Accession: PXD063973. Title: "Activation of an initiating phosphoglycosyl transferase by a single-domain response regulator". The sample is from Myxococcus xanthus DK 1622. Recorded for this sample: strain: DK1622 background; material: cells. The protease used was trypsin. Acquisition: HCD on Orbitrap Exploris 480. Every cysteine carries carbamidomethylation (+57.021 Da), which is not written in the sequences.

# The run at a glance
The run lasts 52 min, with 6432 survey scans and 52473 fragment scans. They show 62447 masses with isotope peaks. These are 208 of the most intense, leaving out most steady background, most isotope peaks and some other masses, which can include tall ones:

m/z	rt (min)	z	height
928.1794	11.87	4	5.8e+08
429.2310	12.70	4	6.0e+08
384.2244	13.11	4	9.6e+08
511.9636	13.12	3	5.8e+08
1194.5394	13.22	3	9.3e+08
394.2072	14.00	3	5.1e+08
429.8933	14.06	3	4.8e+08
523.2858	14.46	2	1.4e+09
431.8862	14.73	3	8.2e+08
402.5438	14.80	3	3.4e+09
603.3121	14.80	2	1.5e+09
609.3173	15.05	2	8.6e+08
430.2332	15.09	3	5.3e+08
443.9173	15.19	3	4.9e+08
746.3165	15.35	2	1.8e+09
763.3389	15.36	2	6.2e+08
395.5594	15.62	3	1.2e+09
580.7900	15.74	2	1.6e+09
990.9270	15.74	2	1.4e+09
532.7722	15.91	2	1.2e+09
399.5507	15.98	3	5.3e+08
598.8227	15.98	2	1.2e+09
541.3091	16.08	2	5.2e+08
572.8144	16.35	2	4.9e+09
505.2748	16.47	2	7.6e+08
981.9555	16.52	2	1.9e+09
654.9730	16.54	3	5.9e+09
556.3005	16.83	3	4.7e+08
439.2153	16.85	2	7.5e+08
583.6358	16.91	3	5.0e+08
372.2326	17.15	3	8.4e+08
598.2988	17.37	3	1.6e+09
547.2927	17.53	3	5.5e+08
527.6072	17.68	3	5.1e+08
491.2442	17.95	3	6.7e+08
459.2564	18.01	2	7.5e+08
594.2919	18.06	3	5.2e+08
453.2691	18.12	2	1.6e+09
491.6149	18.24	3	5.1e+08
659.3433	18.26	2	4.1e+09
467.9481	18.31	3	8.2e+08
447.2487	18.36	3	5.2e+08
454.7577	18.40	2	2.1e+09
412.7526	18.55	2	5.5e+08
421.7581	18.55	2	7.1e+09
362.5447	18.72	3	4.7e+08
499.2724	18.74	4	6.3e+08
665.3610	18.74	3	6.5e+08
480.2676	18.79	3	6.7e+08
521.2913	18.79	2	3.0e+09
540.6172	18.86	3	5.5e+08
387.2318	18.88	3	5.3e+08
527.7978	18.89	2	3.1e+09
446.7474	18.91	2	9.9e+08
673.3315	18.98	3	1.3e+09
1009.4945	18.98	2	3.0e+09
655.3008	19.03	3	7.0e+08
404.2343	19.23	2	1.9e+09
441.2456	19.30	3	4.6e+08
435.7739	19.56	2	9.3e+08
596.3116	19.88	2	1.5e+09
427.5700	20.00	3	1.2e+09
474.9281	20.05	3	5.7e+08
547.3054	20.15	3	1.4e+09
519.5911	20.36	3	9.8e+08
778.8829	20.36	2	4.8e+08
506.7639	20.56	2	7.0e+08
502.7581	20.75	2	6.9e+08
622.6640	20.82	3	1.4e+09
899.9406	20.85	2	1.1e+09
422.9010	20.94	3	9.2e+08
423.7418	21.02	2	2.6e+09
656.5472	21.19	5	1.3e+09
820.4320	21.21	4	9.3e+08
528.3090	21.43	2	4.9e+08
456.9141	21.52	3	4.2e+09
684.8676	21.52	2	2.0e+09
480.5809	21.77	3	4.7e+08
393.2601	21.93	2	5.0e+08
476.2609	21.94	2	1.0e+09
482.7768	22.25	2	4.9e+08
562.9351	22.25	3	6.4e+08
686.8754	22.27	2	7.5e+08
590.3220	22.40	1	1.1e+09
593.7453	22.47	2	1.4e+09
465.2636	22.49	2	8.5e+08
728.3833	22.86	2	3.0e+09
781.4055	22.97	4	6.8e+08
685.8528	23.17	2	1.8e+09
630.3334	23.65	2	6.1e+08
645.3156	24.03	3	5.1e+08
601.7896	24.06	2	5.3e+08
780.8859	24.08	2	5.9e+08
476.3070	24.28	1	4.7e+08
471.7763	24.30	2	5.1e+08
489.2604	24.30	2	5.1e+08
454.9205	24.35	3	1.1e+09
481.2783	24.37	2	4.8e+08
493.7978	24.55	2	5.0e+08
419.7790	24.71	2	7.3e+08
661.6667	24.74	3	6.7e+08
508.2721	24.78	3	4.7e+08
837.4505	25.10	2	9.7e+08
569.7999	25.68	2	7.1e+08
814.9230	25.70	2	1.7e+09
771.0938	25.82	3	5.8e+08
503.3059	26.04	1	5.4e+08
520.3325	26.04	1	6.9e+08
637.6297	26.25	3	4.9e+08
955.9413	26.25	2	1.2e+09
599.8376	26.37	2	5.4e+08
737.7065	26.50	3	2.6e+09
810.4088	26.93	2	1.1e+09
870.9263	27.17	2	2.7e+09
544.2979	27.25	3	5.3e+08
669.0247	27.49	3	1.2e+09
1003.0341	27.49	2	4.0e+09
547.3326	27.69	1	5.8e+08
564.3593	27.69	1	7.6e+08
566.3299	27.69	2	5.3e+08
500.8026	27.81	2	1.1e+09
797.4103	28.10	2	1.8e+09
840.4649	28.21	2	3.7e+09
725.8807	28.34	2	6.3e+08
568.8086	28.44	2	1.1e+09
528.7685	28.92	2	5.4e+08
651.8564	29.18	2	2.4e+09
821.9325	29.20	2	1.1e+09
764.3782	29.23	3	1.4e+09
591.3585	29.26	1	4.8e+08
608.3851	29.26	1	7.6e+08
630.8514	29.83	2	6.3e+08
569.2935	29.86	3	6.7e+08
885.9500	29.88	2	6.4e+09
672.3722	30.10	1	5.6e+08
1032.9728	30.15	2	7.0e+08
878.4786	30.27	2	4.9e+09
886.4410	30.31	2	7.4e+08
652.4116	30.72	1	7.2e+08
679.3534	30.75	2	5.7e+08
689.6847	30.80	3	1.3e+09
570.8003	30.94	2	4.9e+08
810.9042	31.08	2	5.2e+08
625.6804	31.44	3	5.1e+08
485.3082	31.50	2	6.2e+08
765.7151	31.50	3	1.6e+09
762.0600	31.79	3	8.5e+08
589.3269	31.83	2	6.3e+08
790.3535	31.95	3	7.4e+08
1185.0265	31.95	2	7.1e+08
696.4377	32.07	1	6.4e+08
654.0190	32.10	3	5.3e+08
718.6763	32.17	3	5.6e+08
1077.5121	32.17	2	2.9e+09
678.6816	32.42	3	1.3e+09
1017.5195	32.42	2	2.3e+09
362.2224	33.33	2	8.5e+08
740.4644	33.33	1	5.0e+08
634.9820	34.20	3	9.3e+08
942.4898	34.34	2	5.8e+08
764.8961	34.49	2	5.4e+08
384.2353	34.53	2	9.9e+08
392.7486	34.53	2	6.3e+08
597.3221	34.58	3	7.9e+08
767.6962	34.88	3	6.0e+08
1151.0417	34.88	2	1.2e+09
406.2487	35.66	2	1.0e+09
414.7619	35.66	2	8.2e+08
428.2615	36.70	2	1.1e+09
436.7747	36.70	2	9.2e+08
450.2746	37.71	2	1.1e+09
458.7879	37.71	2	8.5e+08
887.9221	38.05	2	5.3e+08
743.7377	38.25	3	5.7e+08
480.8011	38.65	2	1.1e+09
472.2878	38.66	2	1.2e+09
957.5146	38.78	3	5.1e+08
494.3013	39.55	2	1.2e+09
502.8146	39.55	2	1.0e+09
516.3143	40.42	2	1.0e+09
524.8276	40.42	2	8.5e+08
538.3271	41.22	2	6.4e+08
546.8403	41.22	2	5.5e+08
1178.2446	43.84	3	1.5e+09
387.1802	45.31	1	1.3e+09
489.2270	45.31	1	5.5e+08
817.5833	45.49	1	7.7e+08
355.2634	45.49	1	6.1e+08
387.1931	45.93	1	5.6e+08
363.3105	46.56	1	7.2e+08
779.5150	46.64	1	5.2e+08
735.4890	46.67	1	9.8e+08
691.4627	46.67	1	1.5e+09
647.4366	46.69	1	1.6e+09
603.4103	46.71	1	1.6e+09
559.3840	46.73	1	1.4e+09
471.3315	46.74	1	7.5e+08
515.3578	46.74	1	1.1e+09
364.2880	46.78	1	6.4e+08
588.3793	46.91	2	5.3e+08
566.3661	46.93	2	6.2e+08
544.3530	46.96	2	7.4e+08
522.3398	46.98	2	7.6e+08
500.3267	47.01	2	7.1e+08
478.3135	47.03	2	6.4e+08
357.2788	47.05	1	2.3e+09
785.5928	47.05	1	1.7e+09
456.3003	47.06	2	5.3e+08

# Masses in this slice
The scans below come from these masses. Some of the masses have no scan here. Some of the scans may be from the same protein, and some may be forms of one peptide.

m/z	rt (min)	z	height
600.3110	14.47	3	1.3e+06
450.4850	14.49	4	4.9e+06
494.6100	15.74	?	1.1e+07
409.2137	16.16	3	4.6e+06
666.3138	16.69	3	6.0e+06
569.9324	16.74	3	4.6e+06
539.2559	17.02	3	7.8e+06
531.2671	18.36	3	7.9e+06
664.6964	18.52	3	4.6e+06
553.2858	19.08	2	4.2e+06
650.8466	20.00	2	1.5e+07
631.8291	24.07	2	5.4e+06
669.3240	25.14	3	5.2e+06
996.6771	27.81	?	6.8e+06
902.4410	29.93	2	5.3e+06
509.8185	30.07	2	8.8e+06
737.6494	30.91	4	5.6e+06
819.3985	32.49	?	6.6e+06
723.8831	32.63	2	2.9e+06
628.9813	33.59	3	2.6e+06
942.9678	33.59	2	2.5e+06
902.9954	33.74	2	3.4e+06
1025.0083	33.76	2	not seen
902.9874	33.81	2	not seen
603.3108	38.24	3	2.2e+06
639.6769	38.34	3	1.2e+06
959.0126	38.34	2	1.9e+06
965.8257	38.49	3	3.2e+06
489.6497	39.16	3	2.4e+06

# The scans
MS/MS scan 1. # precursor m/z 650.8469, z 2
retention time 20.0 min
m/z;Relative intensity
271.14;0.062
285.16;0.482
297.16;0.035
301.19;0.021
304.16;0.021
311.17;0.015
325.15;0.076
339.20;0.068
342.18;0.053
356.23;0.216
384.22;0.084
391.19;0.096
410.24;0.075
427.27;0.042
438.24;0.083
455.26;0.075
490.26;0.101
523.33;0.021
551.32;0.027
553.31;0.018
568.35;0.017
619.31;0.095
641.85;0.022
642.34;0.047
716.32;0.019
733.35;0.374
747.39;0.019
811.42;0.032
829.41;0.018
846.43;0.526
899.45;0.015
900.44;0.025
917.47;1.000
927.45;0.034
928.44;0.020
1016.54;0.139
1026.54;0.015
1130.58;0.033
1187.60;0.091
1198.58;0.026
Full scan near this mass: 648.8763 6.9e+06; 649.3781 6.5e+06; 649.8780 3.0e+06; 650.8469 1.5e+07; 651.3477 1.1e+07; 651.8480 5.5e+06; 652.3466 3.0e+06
Labelled peaks:
y2 +ER 304.16
y3 +S 391.19
y4 +V 490.26
y5 +E 619.31
y6 +N 733.35
y7 +L 846.43
y8 +A 917.47
y9 +V 1016.54
y10 +N 1130.58
y11 +G 1187.60
b3 +LGN 285.16
b4 +V 384.22
b5 +A 455.26
b6 +L 568.35
y6-NH3 716.32
y8-H2O 899.45
y8-NH3 900.44
b5-NH3 438.24
b6-NH3 551.32
a4 356.23
a5 427.27
precursor-NH3(2+) 642.34
GNV internal 271.14
GNVA internal 342.18
Ranking:
- LGNVALNEVSER, probability 99%

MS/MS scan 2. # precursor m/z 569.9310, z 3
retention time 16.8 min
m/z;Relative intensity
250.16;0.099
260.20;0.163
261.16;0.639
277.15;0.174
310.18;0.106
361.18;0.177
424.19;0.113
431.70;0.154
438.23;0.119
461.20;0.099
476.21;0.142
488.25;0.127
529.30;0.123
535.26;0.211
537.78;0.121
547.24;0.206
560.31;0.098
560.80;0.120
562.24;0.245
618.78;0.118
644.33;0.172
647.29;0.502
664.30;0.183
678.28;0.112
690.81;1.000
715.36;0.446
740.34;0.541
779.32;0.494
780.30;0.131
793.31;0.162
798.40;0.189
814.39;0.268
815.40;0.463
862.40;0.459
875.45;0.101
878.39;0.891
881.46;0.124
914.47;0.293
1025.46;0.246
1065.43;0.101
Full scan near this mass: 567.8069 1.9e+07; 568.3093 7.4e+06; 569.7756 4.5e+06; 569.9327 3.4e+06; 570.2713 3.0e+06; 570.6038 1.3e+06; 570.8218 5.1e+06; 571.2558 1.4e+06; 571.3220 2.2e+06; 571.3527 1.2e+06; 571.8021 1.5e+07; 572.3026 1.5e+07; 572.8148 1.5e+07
Labelled peaks:
y3 +ADR 361.18
y4 +D 476.21
y5 +A 547.24
y6 +M 678.28
y7 +D 793.31
y8(2+) +K 461.20
y10(2+) +SD 562.24
y11(2+) +L 618.78
y12(2+) +G 647.29
y13(2+) +S 690.81
y14(2+) +V 740.34
b3-H2O 310.18
Ranking:
- EVVSGLSDKDMADADR, probability 99%

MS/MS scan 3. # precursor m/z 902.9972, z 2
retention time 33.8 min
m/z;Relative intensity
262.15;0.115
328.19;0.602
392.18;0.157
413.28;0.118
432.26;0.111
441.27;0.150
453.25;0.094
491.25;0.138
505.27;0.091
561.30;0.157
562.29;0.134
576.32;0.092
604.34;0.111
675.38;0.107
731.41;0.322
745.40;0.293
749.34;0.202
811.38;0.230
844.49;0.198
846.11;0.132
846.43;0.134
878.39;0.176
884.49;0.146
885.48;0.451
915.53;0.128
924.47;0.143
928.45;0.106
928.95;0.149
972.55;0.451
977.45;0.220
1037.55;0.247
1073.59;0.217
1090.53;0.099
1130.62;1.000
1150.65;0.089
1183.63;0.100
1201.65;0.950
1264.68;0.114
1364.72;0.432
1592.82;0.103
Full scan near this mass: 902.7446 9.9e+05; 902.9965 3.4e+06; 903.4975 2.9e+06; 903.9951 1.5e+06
Labelled peaks:
y2 +SR 262.15
y4 +AV 432.26
y5 +E 561.30
y7 +GL 731.41
y8 +L 844.49
y9 +A 915.53
y10 +G 972.55
y11 +T 1073.59
y12 +G 1130.62
y13 +A 1201.65
y14 +Y 1364.72
y16 +DL 1592.82
b3 +VLD 328.19
b4 +L 441.27
b5 +Y 604.34
y13-H2O 1183.63
a4 413.28
DLY internal 392.18
LDLY internal 505.27
Ranking:
- VLDLYAGTGALGLEAVSR, probability 99%
Probable co-eluting peptide: DISPQNILISYEGEVK, 2+, precursor 902.97. Ions: y7 811.38, y8 924.47, y9 1037.55, y11 1264.68

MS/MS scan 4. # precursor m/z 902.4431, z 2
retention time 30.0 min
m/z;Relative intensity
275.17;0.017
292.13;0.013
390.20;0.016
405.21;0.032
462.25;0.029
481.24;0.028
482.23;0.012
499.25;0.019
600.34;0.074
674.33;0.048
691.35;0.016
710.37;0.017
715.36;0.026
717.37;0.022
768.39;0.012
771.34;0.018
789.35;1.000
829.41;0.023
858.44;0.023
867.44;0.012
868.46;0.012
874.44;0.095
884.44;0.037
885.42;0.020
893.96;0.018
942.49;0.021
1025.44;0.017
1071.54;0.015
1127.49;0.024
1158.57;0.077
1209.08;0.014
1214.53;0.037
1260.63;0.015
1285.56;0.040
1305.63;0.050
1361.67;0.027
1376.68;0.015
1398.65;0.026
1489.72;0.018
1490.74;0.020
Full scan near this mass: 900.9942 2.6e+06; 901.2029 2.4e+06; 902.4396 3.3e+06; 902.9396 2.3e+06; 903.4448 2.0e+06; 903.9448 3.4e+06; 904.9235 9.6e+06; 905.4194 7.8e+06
Labelled peaks:
y2 +QK 275.17
y3 +D 390.20
y5 +PL 600.34
y6 +D 715.36
y7 +N 829.41
y8 +L 942.49
y9 +E 1071.54
y10 +S 1158.57
y11 +F 1305.63
y12 +A 1376.68
b5 499.25
b5-H2O 481.24
Ranking:
- EIANAFSELNDPLDQK, probability 99%

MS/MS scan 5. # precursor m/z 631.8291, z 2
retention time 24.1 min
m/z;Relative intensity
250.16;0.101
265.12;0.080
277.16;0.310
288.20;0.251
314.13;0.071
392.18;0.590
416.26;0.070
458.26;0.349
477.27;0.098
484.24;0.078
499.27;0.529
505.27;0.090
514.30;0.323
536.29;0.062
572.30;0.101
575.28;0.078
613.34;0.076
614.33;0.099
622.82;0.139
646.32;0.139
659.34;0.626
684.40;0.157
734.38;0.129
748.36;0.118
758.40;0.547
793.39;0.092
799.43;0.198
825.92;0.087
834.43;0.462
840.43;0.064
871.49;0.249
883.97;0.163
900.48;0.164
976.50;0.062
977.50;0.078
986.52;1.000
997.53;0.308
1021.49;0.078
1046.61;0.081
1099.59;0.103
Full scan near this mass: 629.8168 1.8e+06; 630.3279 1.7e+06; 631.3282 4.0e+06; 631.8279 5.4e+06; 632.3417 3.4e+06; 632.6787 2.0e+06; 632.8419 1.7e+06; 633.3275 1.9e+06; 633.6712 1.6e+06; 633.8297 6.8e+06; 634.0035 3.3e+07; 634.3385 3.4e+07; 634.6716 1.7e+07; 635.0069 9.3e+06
Labelled peaks:
y4 458.26
y5 +N 572.30
y6 +S 659.34
y7 +V 758.40
y8 +L 871.49
y9 +D 986.52
y10 +L 1099.59
b2 +YL 277.16
b3 +D 392.18
b4 +L 505.27
a4 477.27
Ranking:
- YLDLVSNPDVK, probability 90%

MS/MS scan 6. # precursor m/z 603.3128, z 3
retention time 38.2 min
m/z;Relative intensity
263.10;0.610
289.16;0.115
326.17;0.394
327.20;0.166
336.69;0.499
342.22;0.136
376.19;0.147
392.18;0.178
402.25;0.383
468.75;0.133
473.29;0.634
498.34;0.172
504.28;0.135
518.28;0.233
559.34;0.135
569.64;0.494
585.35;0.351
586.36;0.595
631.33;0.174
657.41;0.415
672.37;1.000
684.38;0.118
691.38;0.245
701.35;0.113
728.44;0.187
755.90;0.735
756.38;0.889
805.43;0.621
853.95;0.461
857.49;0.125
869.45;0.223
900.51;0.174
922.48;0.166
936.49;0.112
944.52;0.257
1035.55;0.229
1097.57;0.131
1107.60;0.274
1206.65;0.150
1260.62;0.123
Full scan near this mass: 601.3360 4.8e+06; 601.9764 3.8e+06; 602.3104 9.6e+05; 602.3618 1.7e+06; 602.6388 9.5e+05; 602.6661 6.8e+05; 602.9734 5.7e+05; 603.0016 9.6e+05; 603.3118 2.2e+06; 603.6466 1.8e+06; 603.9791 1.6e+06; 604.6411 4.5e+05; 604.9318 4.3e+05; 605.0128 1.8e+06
Labelled peaks:
y2 +NR 289.16
y3 +L 402.25
y4 +A 473.29
y6 +AL 657.41
y7 +A 728.44
y8 +E 857.49
y9 +S 944.52
y11 +VY 1206.65
b2 +DF 263.10
b3 +L 376.19
b6 +PEV 701.35
PEV internal 326.17
AALA internal 327.20
EVY internal 392.18
Ranking:
- DFLPEVYSEAALALNR, probability 99%

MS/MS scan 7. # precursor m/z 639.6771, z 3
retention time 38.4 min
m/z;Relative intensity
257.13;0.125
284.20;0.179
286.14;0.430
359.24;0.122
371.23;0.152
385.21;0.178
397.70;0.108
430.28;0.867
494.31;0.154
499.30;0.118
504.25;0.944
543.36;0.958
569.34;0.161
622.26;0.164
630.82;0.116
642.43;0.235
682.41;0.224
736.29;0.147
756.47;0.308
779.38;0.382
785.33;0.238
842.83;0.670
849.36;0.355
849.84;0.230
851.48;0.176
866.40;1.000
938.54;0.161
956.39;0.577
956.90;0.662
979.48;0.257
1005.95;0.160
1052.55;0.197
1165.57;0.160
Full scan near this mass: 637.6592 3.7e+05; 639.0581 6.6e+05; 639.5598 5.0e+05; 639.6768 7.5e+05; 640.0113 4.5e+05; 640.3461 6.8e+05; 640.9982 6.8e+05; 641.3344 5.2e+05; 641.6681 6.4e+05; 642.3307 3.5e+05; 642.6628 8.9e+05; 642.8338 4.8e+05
Labelled peaks:
y4 504.25
y6 +FQ 779.38
y7 +S 866.40
y8 +L 979.48
b3 +LDG 286.14
b6 +LVA 569.34
b7 +L 682.41
b10 +AGQ 938.54
AGQ internal 257.13
LVA internal 284.20
DGLV internal 385.21
Ranking:
- LDGLVALAGQLSFQPEMK, probability 90%

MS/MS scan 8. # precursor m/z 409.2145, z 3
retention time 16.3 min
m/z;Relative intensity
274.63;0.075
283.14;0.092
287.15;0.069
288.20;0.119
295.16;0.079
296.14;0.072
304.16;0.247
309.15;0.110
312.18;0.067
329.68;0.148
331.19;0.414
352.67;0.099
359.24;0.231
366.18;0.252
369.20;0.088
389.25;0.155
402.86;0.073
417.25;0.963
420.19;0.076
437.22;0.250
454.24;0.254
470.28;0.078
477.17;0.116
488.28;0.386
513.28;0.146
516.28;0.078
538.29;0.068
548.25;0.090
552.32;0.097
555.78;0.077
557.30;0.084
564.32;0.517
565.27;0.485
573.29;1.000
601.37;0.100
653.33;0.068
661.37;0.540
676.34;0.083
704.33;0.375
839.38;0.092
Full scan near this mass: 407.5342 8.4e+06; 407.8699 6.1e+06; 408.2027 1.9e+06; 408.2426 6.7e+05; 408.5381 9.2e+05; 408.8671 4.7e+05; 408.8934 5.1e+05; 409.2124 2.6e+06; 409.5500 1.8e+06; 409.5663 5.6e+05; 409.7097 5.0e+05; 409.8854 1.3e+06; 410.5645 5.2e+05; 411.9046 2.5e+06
Labelled peaks:
y2 +ER 304.16
y3 +L 417.25
y4 +F 564.32
y5 +P 661.37
y5(2+) 331.19
b3 +VHE 366.18
b4 +A 437.22
b5 +Q 565.27
b5(2+) 283.14
b5-NH3 548.25
b5-NH3(2+) 274.63
Ranking:
- VHEAQPFLER, probability 99%

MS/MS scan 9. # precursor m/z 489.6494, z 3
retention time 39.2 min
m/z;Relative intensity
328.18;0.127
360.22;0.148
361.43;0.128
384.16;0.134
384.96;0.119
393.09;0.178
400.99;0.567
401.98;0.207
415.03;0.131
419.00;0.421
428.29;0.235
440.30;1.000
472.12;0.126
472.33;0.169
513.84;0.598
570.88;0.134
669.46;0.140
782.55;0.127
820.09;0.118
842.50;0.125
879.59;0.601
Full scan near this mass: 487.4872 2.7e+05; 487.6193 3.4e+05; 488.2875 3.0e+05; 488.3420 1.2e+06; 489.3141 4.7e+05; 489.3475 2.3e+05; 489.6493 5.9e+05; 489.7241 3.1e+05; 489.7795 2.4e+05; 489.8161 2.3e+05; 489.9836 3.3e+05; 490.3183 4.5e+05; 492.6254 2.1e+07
Labelled peaks:
y4 428.29
y6 +LK 669.46
y7 +L 782.55
y8 +P 879.59
y8(2+) 440.30
y9(2+) +F 513.84
Ranking:
- DVILFPLLKPLAK, probability 90%

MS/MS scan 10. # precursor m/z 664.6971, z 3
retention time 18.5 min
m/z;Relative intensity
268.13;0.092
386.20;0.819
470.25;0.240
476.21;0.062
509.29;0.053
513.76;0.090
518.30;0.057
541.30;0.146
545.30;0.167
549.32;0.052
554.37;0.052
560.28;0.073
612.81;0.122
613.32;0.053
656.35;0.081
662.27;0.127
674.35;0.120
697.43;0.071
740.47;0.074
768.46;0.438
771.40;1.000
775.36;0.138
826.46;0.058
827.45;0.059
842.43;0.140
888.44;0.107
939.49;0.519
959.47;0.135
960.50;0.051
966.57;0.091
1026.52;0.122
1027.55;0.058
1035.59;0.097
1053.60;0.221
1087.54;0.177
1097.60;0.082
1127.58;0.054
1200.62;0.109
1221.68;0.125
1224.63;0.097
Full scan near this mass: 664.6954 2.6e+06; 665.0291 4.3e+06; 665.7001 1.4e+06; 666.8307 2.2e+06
Labelled peaks:
y5 545.30
y6 +E 674.35
y7 +P 771.40
y7(2+) 386.20
y8 +A 842.43
y9 +P 939.49
y9(2+) 470.25
y10 +S 1026.52
y10(2+) 513.76
y11 +T 1127.58
y12 +P 1224.63
y12(2+) 612.81
b7 697.43
b8 +A 768.46
b10 +PT 966.57
b11 +S 1053.60
b13 +PA 1221.68
b11-H2O 1035.59
b11-H2O(2+) 518.30
PATSLA internal 541.30
Ranking:
- KVPATSLAPTSPAPESSPVR, probability 90%

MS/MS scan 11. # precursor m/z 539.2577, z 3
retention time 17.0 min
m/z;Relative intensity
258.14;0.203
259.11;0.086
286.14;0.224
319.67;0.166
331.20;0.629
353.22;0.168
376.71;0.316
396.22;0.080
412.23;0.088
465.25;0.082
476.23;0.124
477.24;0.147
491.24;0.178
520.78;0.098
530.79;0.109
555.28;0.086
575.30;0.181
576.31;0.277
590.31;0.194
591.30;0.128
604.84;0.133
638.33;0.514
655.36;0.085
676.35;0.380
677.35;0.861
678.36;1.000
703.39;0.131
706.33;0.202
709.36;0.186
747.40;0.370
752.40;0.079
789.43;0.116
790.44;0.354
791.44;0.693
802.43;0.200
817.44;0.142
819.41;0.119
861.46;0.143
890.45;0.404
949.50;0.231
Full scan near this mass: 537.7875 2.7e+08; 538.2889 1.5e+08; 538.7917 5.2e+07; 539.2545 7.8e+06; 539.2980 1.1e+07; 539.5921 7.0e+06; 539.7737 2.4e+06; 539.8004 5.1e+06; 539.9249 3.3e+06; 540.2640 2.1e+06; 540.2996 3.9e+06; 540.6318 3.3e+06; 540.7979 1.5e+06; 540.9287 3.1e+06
Labelled peaks:
y3 +HQK 412.23
y5 +PE 638.33
y5(2+) 319.67
y6 +A 709.36
y10(2+) 555.28
y2-NH3 258.14
b2-H2O 259.11
Ranking:
- EFETATDLAPEHQK, probability 90%
Probable co-eluting peptide: EGVITVEEAK, 2+, precursor 537.79. Ions: b3 286.14, y4 476.23, y5 575.30, y6 676.35, y7 789.43

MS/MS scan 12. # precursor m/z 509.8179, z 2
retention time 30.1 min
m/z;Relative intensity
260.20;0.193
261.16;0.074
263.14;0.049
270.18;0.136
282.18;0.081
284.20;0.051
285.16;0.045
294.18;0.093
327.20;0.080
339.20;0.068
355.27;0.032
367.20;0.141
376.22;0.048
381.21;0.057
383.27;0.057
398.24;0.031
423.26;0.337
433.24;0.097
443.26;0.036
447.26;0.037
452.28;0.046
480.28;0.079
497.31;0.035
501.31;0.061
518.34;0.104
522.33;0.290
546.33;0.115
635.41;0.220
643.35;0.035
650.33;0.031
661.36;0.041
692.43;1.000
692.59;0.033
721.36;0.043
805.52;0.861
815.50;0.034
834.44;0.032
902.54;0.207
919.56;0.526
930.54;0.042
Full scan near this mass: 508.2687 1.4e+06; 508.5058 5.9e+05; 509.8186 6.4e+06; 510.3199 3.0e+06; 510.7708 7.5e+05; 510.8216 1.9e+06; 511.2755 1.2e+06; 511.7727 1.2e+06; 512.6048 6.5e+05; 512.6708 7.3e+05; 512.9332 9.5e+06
Labelled peaks:
y2 +LK 260.20
y3 +Y 423.26
y4 +V 522.33
y5 +L 635.41
y6 +G 692.43
y7 +L 805.52
y8 +N 919.56
b3 +VNL 327.20
b5 +GL 497.31
y8-NH3 902.54
b4-NH3 367.20
b5-NH3 480.28
precursor-NH3(2+) 501.31
VY internal 263.14
GLV internal 270.18
LGL internal 284.20
NLG internal 285.16
LVY internal 376.22
LGLV internal 383.27
NLGL internal 398.24
GLVY internal 433.24
Ranking:
- VNLGLVYLK, probability 99%

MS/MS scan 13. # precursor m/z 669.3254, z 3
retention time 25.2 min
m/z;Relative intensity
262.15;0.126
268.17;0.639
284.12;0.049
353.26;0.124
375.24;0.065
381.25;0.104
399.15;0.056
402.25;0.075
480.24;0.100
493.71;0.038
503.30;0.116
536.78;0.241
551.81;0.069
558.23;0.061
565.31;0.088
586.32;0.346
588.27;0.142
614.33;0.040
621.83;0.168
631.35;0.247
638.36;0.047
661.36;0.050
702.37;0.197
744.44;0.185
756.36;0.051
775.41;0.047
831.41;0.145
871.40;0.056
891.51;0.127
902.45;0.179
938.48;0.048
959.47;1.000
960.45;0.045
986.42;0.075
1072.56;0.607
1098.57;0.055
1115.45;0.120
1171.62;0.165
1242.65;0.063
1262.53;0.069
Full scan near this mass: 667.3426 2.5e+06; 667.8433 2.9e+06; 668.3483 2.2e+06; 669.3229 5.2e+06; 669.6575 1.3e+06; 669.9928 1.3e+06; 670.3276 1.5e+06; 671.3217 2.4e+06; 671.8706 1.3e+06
Labelled peaks:
y2 +SR 262.15
y3 +L 375.24
y5 +QQ 631.35
y6 +L 744.44
y7 +F 891.51
b6 588.27
b8 +PA 756.36
b9 +D 871.40
b10 +D 986.42
b10(2+) 493.71
b11 +E 1115.45
b11(2+) 558.23
b12 +F 1262.53
y5-NH3 614.33
PAD internal 284.12
PADD internal 399.15
Ranking:
- GRGETSPADDEFLQQLSR, probability 99%

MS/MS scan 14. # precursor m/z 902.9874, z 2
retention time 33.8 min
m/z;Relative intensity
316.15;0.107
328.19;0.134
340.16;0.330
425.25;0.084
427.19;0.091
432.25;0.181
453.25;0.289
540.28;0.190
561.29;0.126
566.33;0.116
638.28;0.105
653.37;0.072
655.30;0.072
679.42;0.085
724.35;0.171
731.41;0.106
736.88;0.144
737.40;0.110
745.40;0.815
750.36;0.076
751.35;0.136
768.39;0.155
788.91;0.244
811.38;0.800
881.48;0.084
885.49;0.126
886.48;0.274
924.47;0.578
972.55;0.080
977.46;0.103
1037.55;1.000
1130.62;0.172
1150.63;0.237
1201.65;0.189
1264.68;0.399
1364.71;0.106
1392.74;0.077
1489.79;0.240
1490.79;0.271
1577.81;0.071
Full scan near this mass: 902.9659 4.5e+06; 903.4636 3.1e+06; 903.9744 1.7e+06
Same precursor as scan 3 and at about the same time. Recurring here: scan 3's b3, y7, y10, y12, y13 and y14.
Labelled peaks:
y7 731.41
y10 +GAL 972.55
y12 +GT 1130.62
y13 +A 1201.65
y14 +Y 1364.71
b3 +VLD 328.19
Ranking:
- VLDLYAGTGALGLEAVSR, probability 90%
Probable co-eluting peptide: DISPQNILISYEGEVK, 2+, precursor 902.97. Ions: b3 316.15, y4 432.25, y5 561.29, b6 655.30, y6 724.35, b7 768.39, y7 811.38, b8 881.48, y8 924.47, y9 1037.55, y10 1150.63, y11 1264.68, y12 1392.74, y13 1489.79

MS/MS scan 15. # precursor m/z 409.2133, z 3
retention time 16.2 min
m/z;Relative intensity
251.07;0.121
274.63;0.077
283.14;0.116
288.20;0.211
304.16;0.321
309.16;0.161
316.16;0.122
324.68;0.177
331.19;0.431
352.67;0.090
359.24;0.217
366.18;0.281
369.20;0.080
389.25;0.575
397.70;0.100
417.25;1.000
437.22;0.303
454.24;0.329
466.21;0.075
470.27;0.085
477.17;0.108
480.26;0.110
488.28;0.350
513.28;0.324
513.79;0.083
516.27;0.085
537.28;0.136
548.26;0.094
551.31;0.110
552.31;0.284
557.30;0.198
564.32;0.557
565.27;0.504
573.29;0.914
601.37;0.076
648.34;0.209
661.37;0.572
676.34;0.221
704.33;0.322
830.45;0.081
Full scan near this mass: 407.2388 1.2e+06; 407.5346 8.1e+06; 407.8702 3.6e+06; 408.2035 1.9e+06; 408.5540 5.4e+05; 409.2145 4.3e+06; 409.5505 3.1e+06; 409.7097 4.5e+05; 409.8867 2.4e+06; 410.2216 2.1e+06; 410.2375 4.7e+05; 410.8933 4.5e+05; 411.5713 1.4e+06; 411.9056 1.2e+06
The same precursor as scan 8 and at about the same time. Recurring here: scan 8's b4, b5, b5(2+), y2, y3, y4, y5 and y5(2+).
Labelled peaks:
y2 +ER 304.16
y3 +L 417.25
y4 +F 564.32
y5 +P 661.37
y5(2+) 331.19
b3 +VHE 366.18
b4 +A 437.22
b5 +Q 565.27
b5(2+) 283.14
b5-NH3(2+) 274.63
a5 537.28
HEAQ internal 466.21
Ranking:
- VHEAQPFLER, probability 90%

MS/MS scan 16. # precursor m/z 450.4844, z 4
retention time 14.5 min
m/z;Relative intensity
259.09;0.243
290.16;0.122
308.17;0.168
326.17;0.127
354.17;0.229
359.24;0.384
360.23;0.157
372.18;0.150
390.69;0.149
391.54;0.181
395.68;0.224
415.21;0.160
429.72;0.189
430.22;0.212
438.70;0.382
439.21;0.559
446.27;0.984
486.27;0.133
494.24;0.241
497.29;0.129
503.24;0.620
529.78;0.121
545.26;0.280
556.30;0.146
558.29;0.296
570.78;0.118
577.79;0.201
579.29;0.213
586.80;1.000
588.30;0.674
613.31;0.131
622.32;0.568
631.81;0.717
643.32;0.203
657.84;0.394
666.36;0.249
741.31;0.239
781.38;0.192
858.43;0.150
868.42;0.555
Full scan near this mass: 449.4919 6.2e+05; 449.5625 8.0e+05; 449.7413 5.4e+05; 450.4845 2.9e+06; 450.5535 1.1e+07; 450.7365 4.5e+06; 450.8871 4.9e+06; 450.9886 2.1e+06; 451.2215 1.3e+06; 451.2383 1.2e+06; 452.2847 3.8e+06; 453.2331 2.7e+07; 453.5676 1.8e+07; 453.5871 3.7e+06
Labelled peaks:
y4 360.23
y5 +H 497.29
y8 +SHH 858.43
y8(2+) 429.72
y9(2+) +L 486.27
y10(2+) +S 529.78
y11(2+) +G 558.29
y12(2+) +G 586.80
y12(3+) 391.54
y13(2+) +A 622.32
y13(3+) 415.21
y14(2+) +A 657.84
b2 +EE 259.09
b3 +I 372.18
b5 +LA 556.30
y12-H2O(2+) 577.79
y13-H2O(2+) 613.31
b3-H2O 354.17
Ranking:
- EEILAAGGSLSHHHGVGK, probability 99%

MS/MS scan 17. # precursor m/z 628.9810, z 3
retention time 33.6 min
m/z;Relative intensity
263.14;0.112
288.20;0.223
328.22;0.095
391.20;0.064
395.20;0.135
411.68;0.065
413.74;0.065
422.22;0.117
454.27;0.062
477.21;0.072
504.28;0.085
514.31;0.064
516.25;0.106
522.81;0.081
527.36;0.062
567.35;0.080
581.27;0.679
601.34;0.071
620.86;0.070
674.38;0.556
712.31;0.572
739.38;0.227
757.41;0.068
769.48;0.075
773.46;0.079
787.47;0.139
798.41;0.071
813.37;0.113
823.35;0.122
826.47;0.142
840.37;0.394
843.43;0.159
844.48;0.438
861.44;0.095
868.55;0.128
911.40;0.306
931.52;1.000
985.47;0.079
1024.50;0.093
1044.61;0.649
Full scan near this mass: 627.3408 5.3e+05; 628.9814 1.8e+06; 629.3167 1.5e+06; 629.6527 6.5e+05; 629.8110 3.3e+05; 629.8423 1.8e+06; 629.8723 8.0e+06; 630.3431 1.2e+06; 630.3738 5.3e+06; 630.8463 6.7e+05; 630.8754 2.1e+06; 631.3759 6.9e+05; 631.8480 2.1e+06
Labelled peaks:
y3 +YGR 395.20
y5 +GE 581.27
y6 +M 712.31
y7 +Q 840.37
y8 +A 911.40
y9 +L 1024.50
y15(2+) 843.43
b4 477.21
b8 861.44
y7-NH3 823.35
y7-H2O(2+) 411.68
LTL internal 328.22
NYL internal 391.20
Ranking:
- AQNYLGLTLAQMGEYGR, probability 99%

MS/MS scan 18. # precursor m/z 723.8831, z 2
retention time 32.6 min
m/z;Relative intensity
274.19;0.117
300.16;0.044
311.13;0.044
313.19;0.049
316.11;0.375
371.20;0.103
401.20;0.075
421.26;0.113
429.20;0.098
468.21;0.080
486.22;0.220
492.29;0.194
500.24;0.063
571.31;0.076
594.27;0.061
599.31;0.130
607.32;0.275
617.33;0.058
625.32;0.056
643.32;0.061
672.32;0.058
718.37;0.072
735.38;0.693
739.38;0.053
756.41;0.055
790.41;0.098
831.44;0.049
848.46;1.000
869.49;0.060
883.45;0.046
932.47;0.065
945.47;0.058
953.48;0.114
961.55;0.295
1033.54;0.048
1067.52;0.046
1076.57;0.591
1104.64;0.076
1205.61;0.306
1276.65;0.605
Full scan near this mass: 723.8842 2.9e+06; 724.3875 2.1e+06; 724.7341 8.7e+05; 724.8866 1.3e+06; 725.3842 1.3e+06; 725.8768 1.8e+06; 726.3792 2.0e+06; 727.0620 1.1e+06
Labelled peaks:
y2 +VR 274.19
y3 +F 421.26
y4 +A 492.29
y5 +D 607.32
y6 +Q 735.38
y7 +L 848.46
y8 +I 961.55
y9 +D 1076.57
y10 +E 1205.61
y11 +A 1276.65
b4 371.20
b5 +D 486.22
b6 +I 599.31
y7-NH3 831.44
b5-H2O 468.21
a6 571.31
AED internal 316.11
Ranking:
- AVAEDILQDAFVR, probability 99%

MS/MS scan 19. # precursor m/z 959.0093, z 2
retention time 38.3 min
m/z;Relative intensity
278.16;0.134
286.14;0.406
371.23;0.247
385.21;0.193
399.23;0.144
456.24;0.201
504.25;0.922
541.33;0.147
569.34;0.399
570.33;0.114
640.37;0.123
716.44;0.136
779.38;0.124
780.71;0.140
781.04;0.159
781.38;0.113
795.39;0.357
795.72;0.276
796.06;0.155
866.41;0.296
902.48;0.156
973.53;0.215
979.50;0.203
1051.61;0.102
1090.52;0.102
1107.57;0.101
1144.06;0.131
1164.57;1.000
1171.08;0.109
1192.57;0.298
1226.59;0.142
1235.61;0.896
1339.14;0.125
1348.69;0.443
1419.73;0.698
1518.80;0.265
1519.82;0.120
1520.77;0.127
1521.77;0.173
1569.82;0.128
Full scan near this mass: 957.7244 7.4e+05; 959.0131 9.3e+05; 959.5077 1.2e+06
Same neutral mass as scan 7, at another charge and at about the same time. Recurring here: that scan's b3, b6, y4, y6, y7 and y8.
Labelled peaks:
y2 +MK 278.16
y4 +PE 504.25
y6 +FQ 779.38
y7 +S 866.41
y8 +L 979.50
y9 +Q 1107.57
y10 +G 1164.57
y11 +A 1235.61
y12 +L 1348.69
y13 +A 1419.73
y14 +V 1518.80
y17(2+) +DGL 902.48
b3 +LDG 286.14
b4 +L 399.23
b6 +VA 569.34
b11 1051.61
y9-NH3 1090.52
a4 371.23
a6 541.33
DGLV internal 385.21
Ranking:
- LDGLVALAGQLSFQPEMK, probability 99%

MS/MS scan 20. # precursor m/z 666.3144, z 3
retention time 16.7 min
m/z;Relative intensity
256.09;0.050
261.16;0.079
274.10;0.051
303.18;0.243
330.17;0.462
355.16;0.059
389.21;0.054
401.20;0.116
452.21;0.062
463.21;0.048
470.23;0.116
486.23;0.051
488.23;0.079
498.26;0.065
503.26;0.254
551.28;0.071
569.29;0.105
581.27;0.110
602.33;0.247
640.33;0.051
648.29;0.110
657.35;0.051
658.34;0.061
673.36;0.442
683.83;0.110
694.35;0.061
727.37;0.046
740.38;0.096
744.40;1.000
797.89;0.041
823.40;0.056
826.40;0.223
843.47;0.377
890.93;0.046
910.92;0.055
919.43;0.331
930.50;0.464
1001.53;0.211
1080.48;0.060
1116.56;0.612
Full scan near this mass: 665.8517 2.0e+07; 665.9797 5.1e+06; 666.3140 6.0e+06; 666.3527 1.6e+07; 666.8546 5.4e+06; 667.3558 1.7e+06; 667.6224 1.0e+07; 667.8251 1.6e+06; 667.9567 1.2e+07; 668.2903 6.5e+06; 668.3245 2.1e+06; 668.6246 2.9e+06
Labelled peaks:
y2 +QR 303.18
y4 +YD 581.27
y5 +I 694.35
y6 +E 823.40
y8 +EQ 1080.48
y11(2+) +GTK 683.83
y12(2+) +L 740.38
y13(2+) +D 797.89
y14(2+) +G 826.40
y15(2+) +E 890.93
y16(2+) +G 919.43
y16-NH3(2+) 910.92
Ranking:
- SAGEGDLGTKEQEIYDQR with an M+1 precursor, probability 99%

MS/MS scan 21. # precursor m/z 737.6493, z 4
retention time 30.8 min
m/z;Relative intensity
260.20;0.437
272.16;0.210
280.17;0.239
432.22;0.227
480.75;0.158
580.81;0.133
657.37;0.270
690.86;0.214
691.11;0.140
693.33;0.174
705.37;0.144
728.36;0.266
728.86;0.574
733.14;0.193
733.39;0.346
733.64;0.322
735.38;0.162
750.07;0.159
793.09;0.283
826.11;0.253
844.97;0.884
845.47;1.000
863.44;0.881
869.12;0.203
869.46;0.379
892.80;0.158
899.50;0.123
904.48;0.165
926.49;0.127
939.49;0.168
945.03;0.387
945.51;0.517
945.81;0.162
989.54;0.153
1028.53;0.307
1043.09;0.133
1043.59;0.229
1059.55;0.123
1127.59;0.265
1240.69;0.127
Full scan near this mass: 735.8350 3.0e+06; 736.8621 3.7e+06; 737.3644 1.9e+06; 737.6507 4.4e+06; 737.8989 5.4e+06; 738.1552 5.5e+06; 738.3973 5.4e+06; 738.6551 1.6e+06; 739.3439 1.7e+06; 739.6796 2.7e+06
Labelled peaks:
y6 657.37
y9 +GWQ 1028.53
y10 +V 1127.59
y11 +L 1240.69
y15(2+) 844.97
y17(2+) +TV 945.03
y19(2+) +PV 1043.09
y25(3+) 926.49
b7 735.38
b8 +Q 863.44
b8(2+) 432.22
b9(2+) +P 480.75
b10 +V 1059.55
b11(2+) +T 580.81
b16-H2O(2+) 845.47
precursor-H2O(4+) 733.14
precursor-NH3(4+) 733.39
precursor-NH3(4+) M+1 733.64
y19(2+) M+1 1043.59
Ranking:
- AVAVHQEQPVTVPLTHLVGWQGNLTPR, probability 90%

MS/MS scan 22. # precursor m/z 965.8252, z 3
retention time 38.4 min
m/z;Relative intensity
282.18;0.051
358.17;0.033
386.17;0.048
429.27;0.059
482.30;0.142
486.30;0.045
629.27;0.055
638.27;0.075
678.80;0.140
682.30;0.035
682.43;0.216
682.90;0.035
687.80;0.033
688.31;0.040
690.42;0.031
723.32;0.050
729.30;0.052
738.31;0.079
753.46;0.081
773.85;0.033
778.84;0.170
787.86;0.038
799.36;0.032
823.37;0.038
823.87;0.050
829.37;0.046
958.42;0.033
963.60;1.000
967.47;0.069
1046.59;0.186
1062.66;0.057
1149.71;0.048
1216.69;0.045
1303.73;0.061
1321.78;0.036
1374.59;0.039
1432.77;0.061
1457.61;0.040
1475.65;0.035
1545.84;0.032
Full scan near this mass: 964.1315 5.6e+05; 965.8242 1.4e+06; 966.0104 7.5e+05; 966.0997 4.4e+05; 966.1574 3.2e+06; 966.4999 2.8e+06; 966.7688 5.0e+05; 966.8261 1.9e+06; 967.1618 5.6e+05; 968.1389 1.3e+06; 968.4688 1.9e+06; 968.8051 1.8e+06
Labelled peaks:
y4 486.30
y6 +PV 682.43
y7 +A 753.46
y9 +PL 963.60
y9(2+) 482.30
y10 +V 1062.66
y11 +S 1149.71
y13 +AT 1321.78
b7 682.30
b8 +F 829.37
b9 +E 958.42
b13 1374.59
b14-H2O 1457.61
PLA internal 282.18
Ranking:
- EAPPESAFEETADTVATSVPLAPVPLTR, probability 90%

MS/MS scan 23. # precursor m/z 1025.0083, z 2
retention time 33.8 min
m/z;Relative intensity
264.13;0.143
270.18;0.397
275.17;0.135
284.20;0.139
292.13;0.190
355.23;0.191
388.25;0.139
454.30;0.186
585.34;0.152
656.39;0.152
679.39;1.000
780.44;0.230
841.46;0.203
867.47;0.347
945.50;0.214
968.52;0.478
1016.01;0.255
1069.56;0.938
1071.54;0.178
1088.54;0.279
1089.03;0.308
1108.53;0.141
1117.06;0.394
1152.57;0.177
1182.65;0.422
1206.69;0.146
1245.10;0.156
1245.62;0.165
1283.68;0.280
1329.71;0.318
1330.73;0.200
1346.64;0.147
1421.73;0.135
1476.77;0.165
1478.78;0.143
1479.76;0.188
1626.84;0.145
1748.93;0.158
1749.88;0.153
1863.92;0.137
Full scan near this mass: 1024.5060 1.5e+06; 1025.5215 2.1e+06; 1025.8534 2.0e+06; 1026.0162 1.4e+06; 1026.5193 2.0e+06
Labelled peaks:
y12 1206.69
y15 +GSE 1479.76
y16 +F 1626.84
b2 +QY 292.13
a2 264.13
precursor-H2O(2+) 1016.01
Ranking:
- QYMFGSEGN(+0.98)FGIVTTAVVK, probability 40%
- other, probability 60%

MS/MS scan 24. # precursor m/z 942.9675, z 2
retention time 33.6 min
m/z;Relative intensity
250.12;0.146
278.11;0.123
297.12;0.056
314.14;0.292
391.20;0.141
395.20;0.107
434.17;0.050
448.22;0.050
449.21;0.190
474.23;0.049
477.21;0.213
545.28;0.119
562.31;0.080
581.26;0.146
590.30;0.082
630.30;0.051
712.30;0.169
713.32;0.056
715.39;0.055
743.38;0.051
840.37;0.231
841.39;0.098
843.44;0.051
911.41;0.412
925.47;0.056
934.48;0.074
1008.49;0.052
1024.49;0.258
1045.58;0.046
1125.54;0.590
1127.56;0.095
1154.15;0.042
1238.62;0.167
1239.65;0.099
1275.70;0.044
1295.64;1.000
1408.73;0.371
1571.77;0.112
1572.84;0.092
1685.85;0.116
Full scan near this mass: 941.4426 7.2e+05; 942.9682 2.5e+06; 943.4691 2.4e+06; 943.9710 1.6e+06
Same neutral mass as scan 17, in a different charge state and at about the same time. The peaks in common include that scan's b4, y3, y5, y6, y7, y8 and y9.
Labelled peaks:
y3 +YGR 395.20
y5 +GE 581.26
y6 +M 712.30
y7 +Q 840.37
y8 +A 911.41
y9 +L 1024.49
y10 +T 1125.54
y11 +L 1238.62
y12 +G 1295.64
y13 +L 1408.73
y14 +Y 1571.77
y15 +N 1685.85
b3 +AQN 314.14
b4 +Y 477.21
b5 +L 590.30
b3-NH3 297.12
b6-NH3 630.30
b7-NH3 743.38
b8-H2O 843.44
a4 449.21
NY-CO internal 250.12
NY internal 278.11
NYL internal 391.20
NYLG internal 448.22
Ranking:
- AQNYLGLTLAQMGEYGR, probability 99%

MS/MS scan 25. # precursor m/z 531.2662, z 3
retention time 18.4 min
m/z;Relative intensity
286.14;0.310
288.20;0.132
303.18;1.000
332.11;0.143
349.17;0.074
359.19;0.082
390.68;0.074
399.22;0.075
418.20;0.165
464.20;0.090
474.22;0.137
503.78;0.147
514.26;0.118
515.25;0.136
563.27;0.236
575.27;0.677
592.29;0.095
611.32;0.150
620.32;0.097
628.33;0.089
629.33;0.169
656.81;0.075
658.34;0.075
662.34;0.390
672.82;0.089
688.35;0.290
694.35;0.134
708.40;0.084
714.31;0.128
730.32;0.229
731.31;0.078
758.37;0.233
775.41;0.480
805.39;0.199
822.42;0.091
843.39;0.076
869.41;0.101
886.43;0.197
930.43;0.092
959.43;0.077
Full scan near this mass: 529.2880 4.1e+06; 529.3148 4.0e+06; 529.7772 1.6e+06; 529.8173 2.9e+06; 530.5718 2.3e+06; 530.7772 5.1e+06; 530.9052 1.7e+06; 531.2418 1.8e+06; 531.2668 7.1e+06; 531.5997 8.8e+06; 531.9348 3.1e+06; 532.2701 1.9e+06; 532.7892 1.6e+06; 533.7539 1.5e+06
Labelled peaks:
y3 +DPK 359.19
y4 +D 474.22
y5 +T 575.27
y6 +L 688.35
y11(2+) 658.34
b5-H2O 629.33
b6-H2O 758.37
b7-H2O 886.43
TDD internal 332.11
KEEQ internal 515.25
Ranking:
- EFLKEEQLTDDPK, probability 90%

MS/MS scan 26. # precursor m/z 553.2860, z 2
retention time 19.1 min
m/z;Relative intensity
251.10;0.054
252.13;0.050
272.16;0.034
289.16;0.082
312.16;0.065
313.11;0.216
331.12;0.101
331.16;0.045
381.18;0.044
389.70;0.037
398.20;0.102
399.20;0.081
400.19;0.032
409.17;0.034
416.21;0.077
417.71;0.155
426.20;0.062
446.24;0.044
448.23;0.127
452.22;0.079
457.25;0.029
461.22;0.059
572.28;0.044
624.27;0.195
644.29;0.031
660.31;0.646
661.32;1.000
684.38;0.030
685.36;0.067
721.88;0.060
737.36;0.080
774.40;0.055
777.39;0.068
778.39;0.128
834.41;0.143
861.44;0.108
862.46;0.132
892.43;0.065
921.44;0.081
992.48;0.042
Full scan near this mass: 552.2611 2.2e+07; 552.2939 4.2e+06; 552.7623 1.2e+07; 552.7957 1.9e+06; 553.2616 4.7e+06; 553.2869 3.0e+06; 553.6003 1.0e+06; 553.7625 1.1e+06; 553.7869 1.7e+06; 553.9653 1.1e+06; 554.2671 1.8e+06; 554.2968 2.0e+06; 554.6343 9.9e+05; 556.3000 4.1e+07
Labelled peaks:
y2 +NR 289.16
y5 +GYD 624.27
y6 +L 737.36
y7 +P 834.41
y7(2+) 417.71
y8 +S 921.44
y8(2+) 461.22
y9 +A 992.48
b3 +LAS 272.16
y8-H2O(2+) 452.22
Ranking:
- LASPLGYDNR, probability 99%

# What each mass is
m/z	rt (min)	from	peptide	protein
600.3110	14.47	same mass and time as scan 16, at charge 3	EEILAAGGSLSHHHGVGK	Oxidase, FAD binding (Q1DBP5)
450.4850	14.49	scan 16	EEILAAGGSLSHHHGVGK	Oxidase, FAD binding (Q1DBP5)
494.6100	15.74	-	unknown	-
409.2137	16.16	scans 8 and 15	VHEAQPFLER	TPR domain protein (Q1D3I0)
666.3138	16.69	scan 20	SAGEGDLGTKEQEIYDQR with an M+1 precursor	lysS
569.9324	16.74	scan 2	EVVSGLSDKDMADADR	lysS
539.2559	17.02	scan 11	EFETATDLAPEHQK	TPR domain protein (Q1D3I0)
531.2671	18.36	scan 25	EFLKEEQLTDDPK	Oxidase, FAD binding (Q1DBP5)
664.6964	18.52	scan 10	KVPATSLAPTSPAPESSPVR	TPR domain protein (Q1D3I0)
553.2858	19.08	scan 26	LASPLGYDNR	Oxidase, FAD binding (Q1DBP5)
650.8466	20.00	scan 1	LGNVALNEVSER	Oxidase, FAD binding (Q1DBP5)
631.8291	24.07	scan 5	YLDLVSNPDVK	lysS
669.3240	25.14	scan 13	GRGETSPADDEFLQQLSR	TPR domain protein (Q1D3I0)
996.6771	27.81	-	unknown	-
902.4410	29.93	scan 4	EIANAFSELNDPLDQK	lysS
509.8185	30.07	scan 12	VNLGLVYLK	TPR domain protein (Q1D3I0)
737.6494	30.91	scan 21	AVAVHQEQPVTVPLTHLVGWQGNLTPR	TPR domain protein (Q1D3I0)
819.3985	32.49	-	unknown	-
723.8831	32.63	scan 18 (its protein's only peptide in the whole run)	AVAEDILQDAFVR	RNA polymerase sigma factor (Q1D6V0) (rests on one peptide)
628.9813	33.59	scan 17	AQNYLGLTLAQMGEYGR	TPR domain protein (Q1D3I0)
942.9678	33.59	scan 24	AQNYLGLTLAQMGEYGR	TPR domain protein (Q1D3I0)
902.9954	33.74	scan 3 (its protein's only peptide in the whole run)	VLDLYAGTGALGLEAVSR	Methyltransferase (Q1D6Z2) (rests on one peptide)
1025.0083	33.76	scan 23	QYMFGSEGN(+0.98)FGIVTTAVVK (only a guess)	Oxidase, FAD binding (Q1DBP5), if the peptide is right
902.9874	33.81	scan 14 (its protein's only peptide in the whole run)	VLDLYAGTGALGLEAVSR	Methyltransferase (Q1D6Z2) (rests on one peptide)
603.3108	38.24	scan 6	DFLPEVYSEAALALNR	Oxidase, FAD binding (Q1DBP5)
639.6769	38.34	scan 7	LDGLVALAGQLSFQPEMK	TPR domain protein (Q1D3I0)
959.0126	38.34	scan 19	LDGLVALAGQLSFQPEMK	TPR domain protein (Q1D3I0)
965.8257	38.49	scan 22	EAPPESAFEETADTVATSVPLAPVPLTR	TPR domain protein (Q1D3I0)
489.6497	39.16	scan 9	DVILFPLLKPLAK	lysS

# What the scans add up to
- Scans 1, 6, 16, 25 and 26: 5 peptides of Oxidase, FAD binding (MXAN_1676, Q1DBP5). These scans cover residues 11-22, 94-103, 127-139, 563-580 and 584-599 of its 631 residues. Scan 23 may belong here too.
- Scans 2, 4, 5, 9 and 20: 5 peptides of Lysine--tRNA ligase (lysS, Q1D380). These scans cover residues 11-28, 177-187, 341-356, 433-448 and 505-517 of its 517 residues.
- Scans 7, 8, 10, 11, 12, 13, 15, 17, 19, 21, 22 and 24: 9 peptides of TPR domain protein (MXAN_4627, Q1D3I0). These scans cover residues 7-24, 34-43, 90-98, 108-138, 231-258, 263-282, 326-343 and 440-466 of its 498 residues.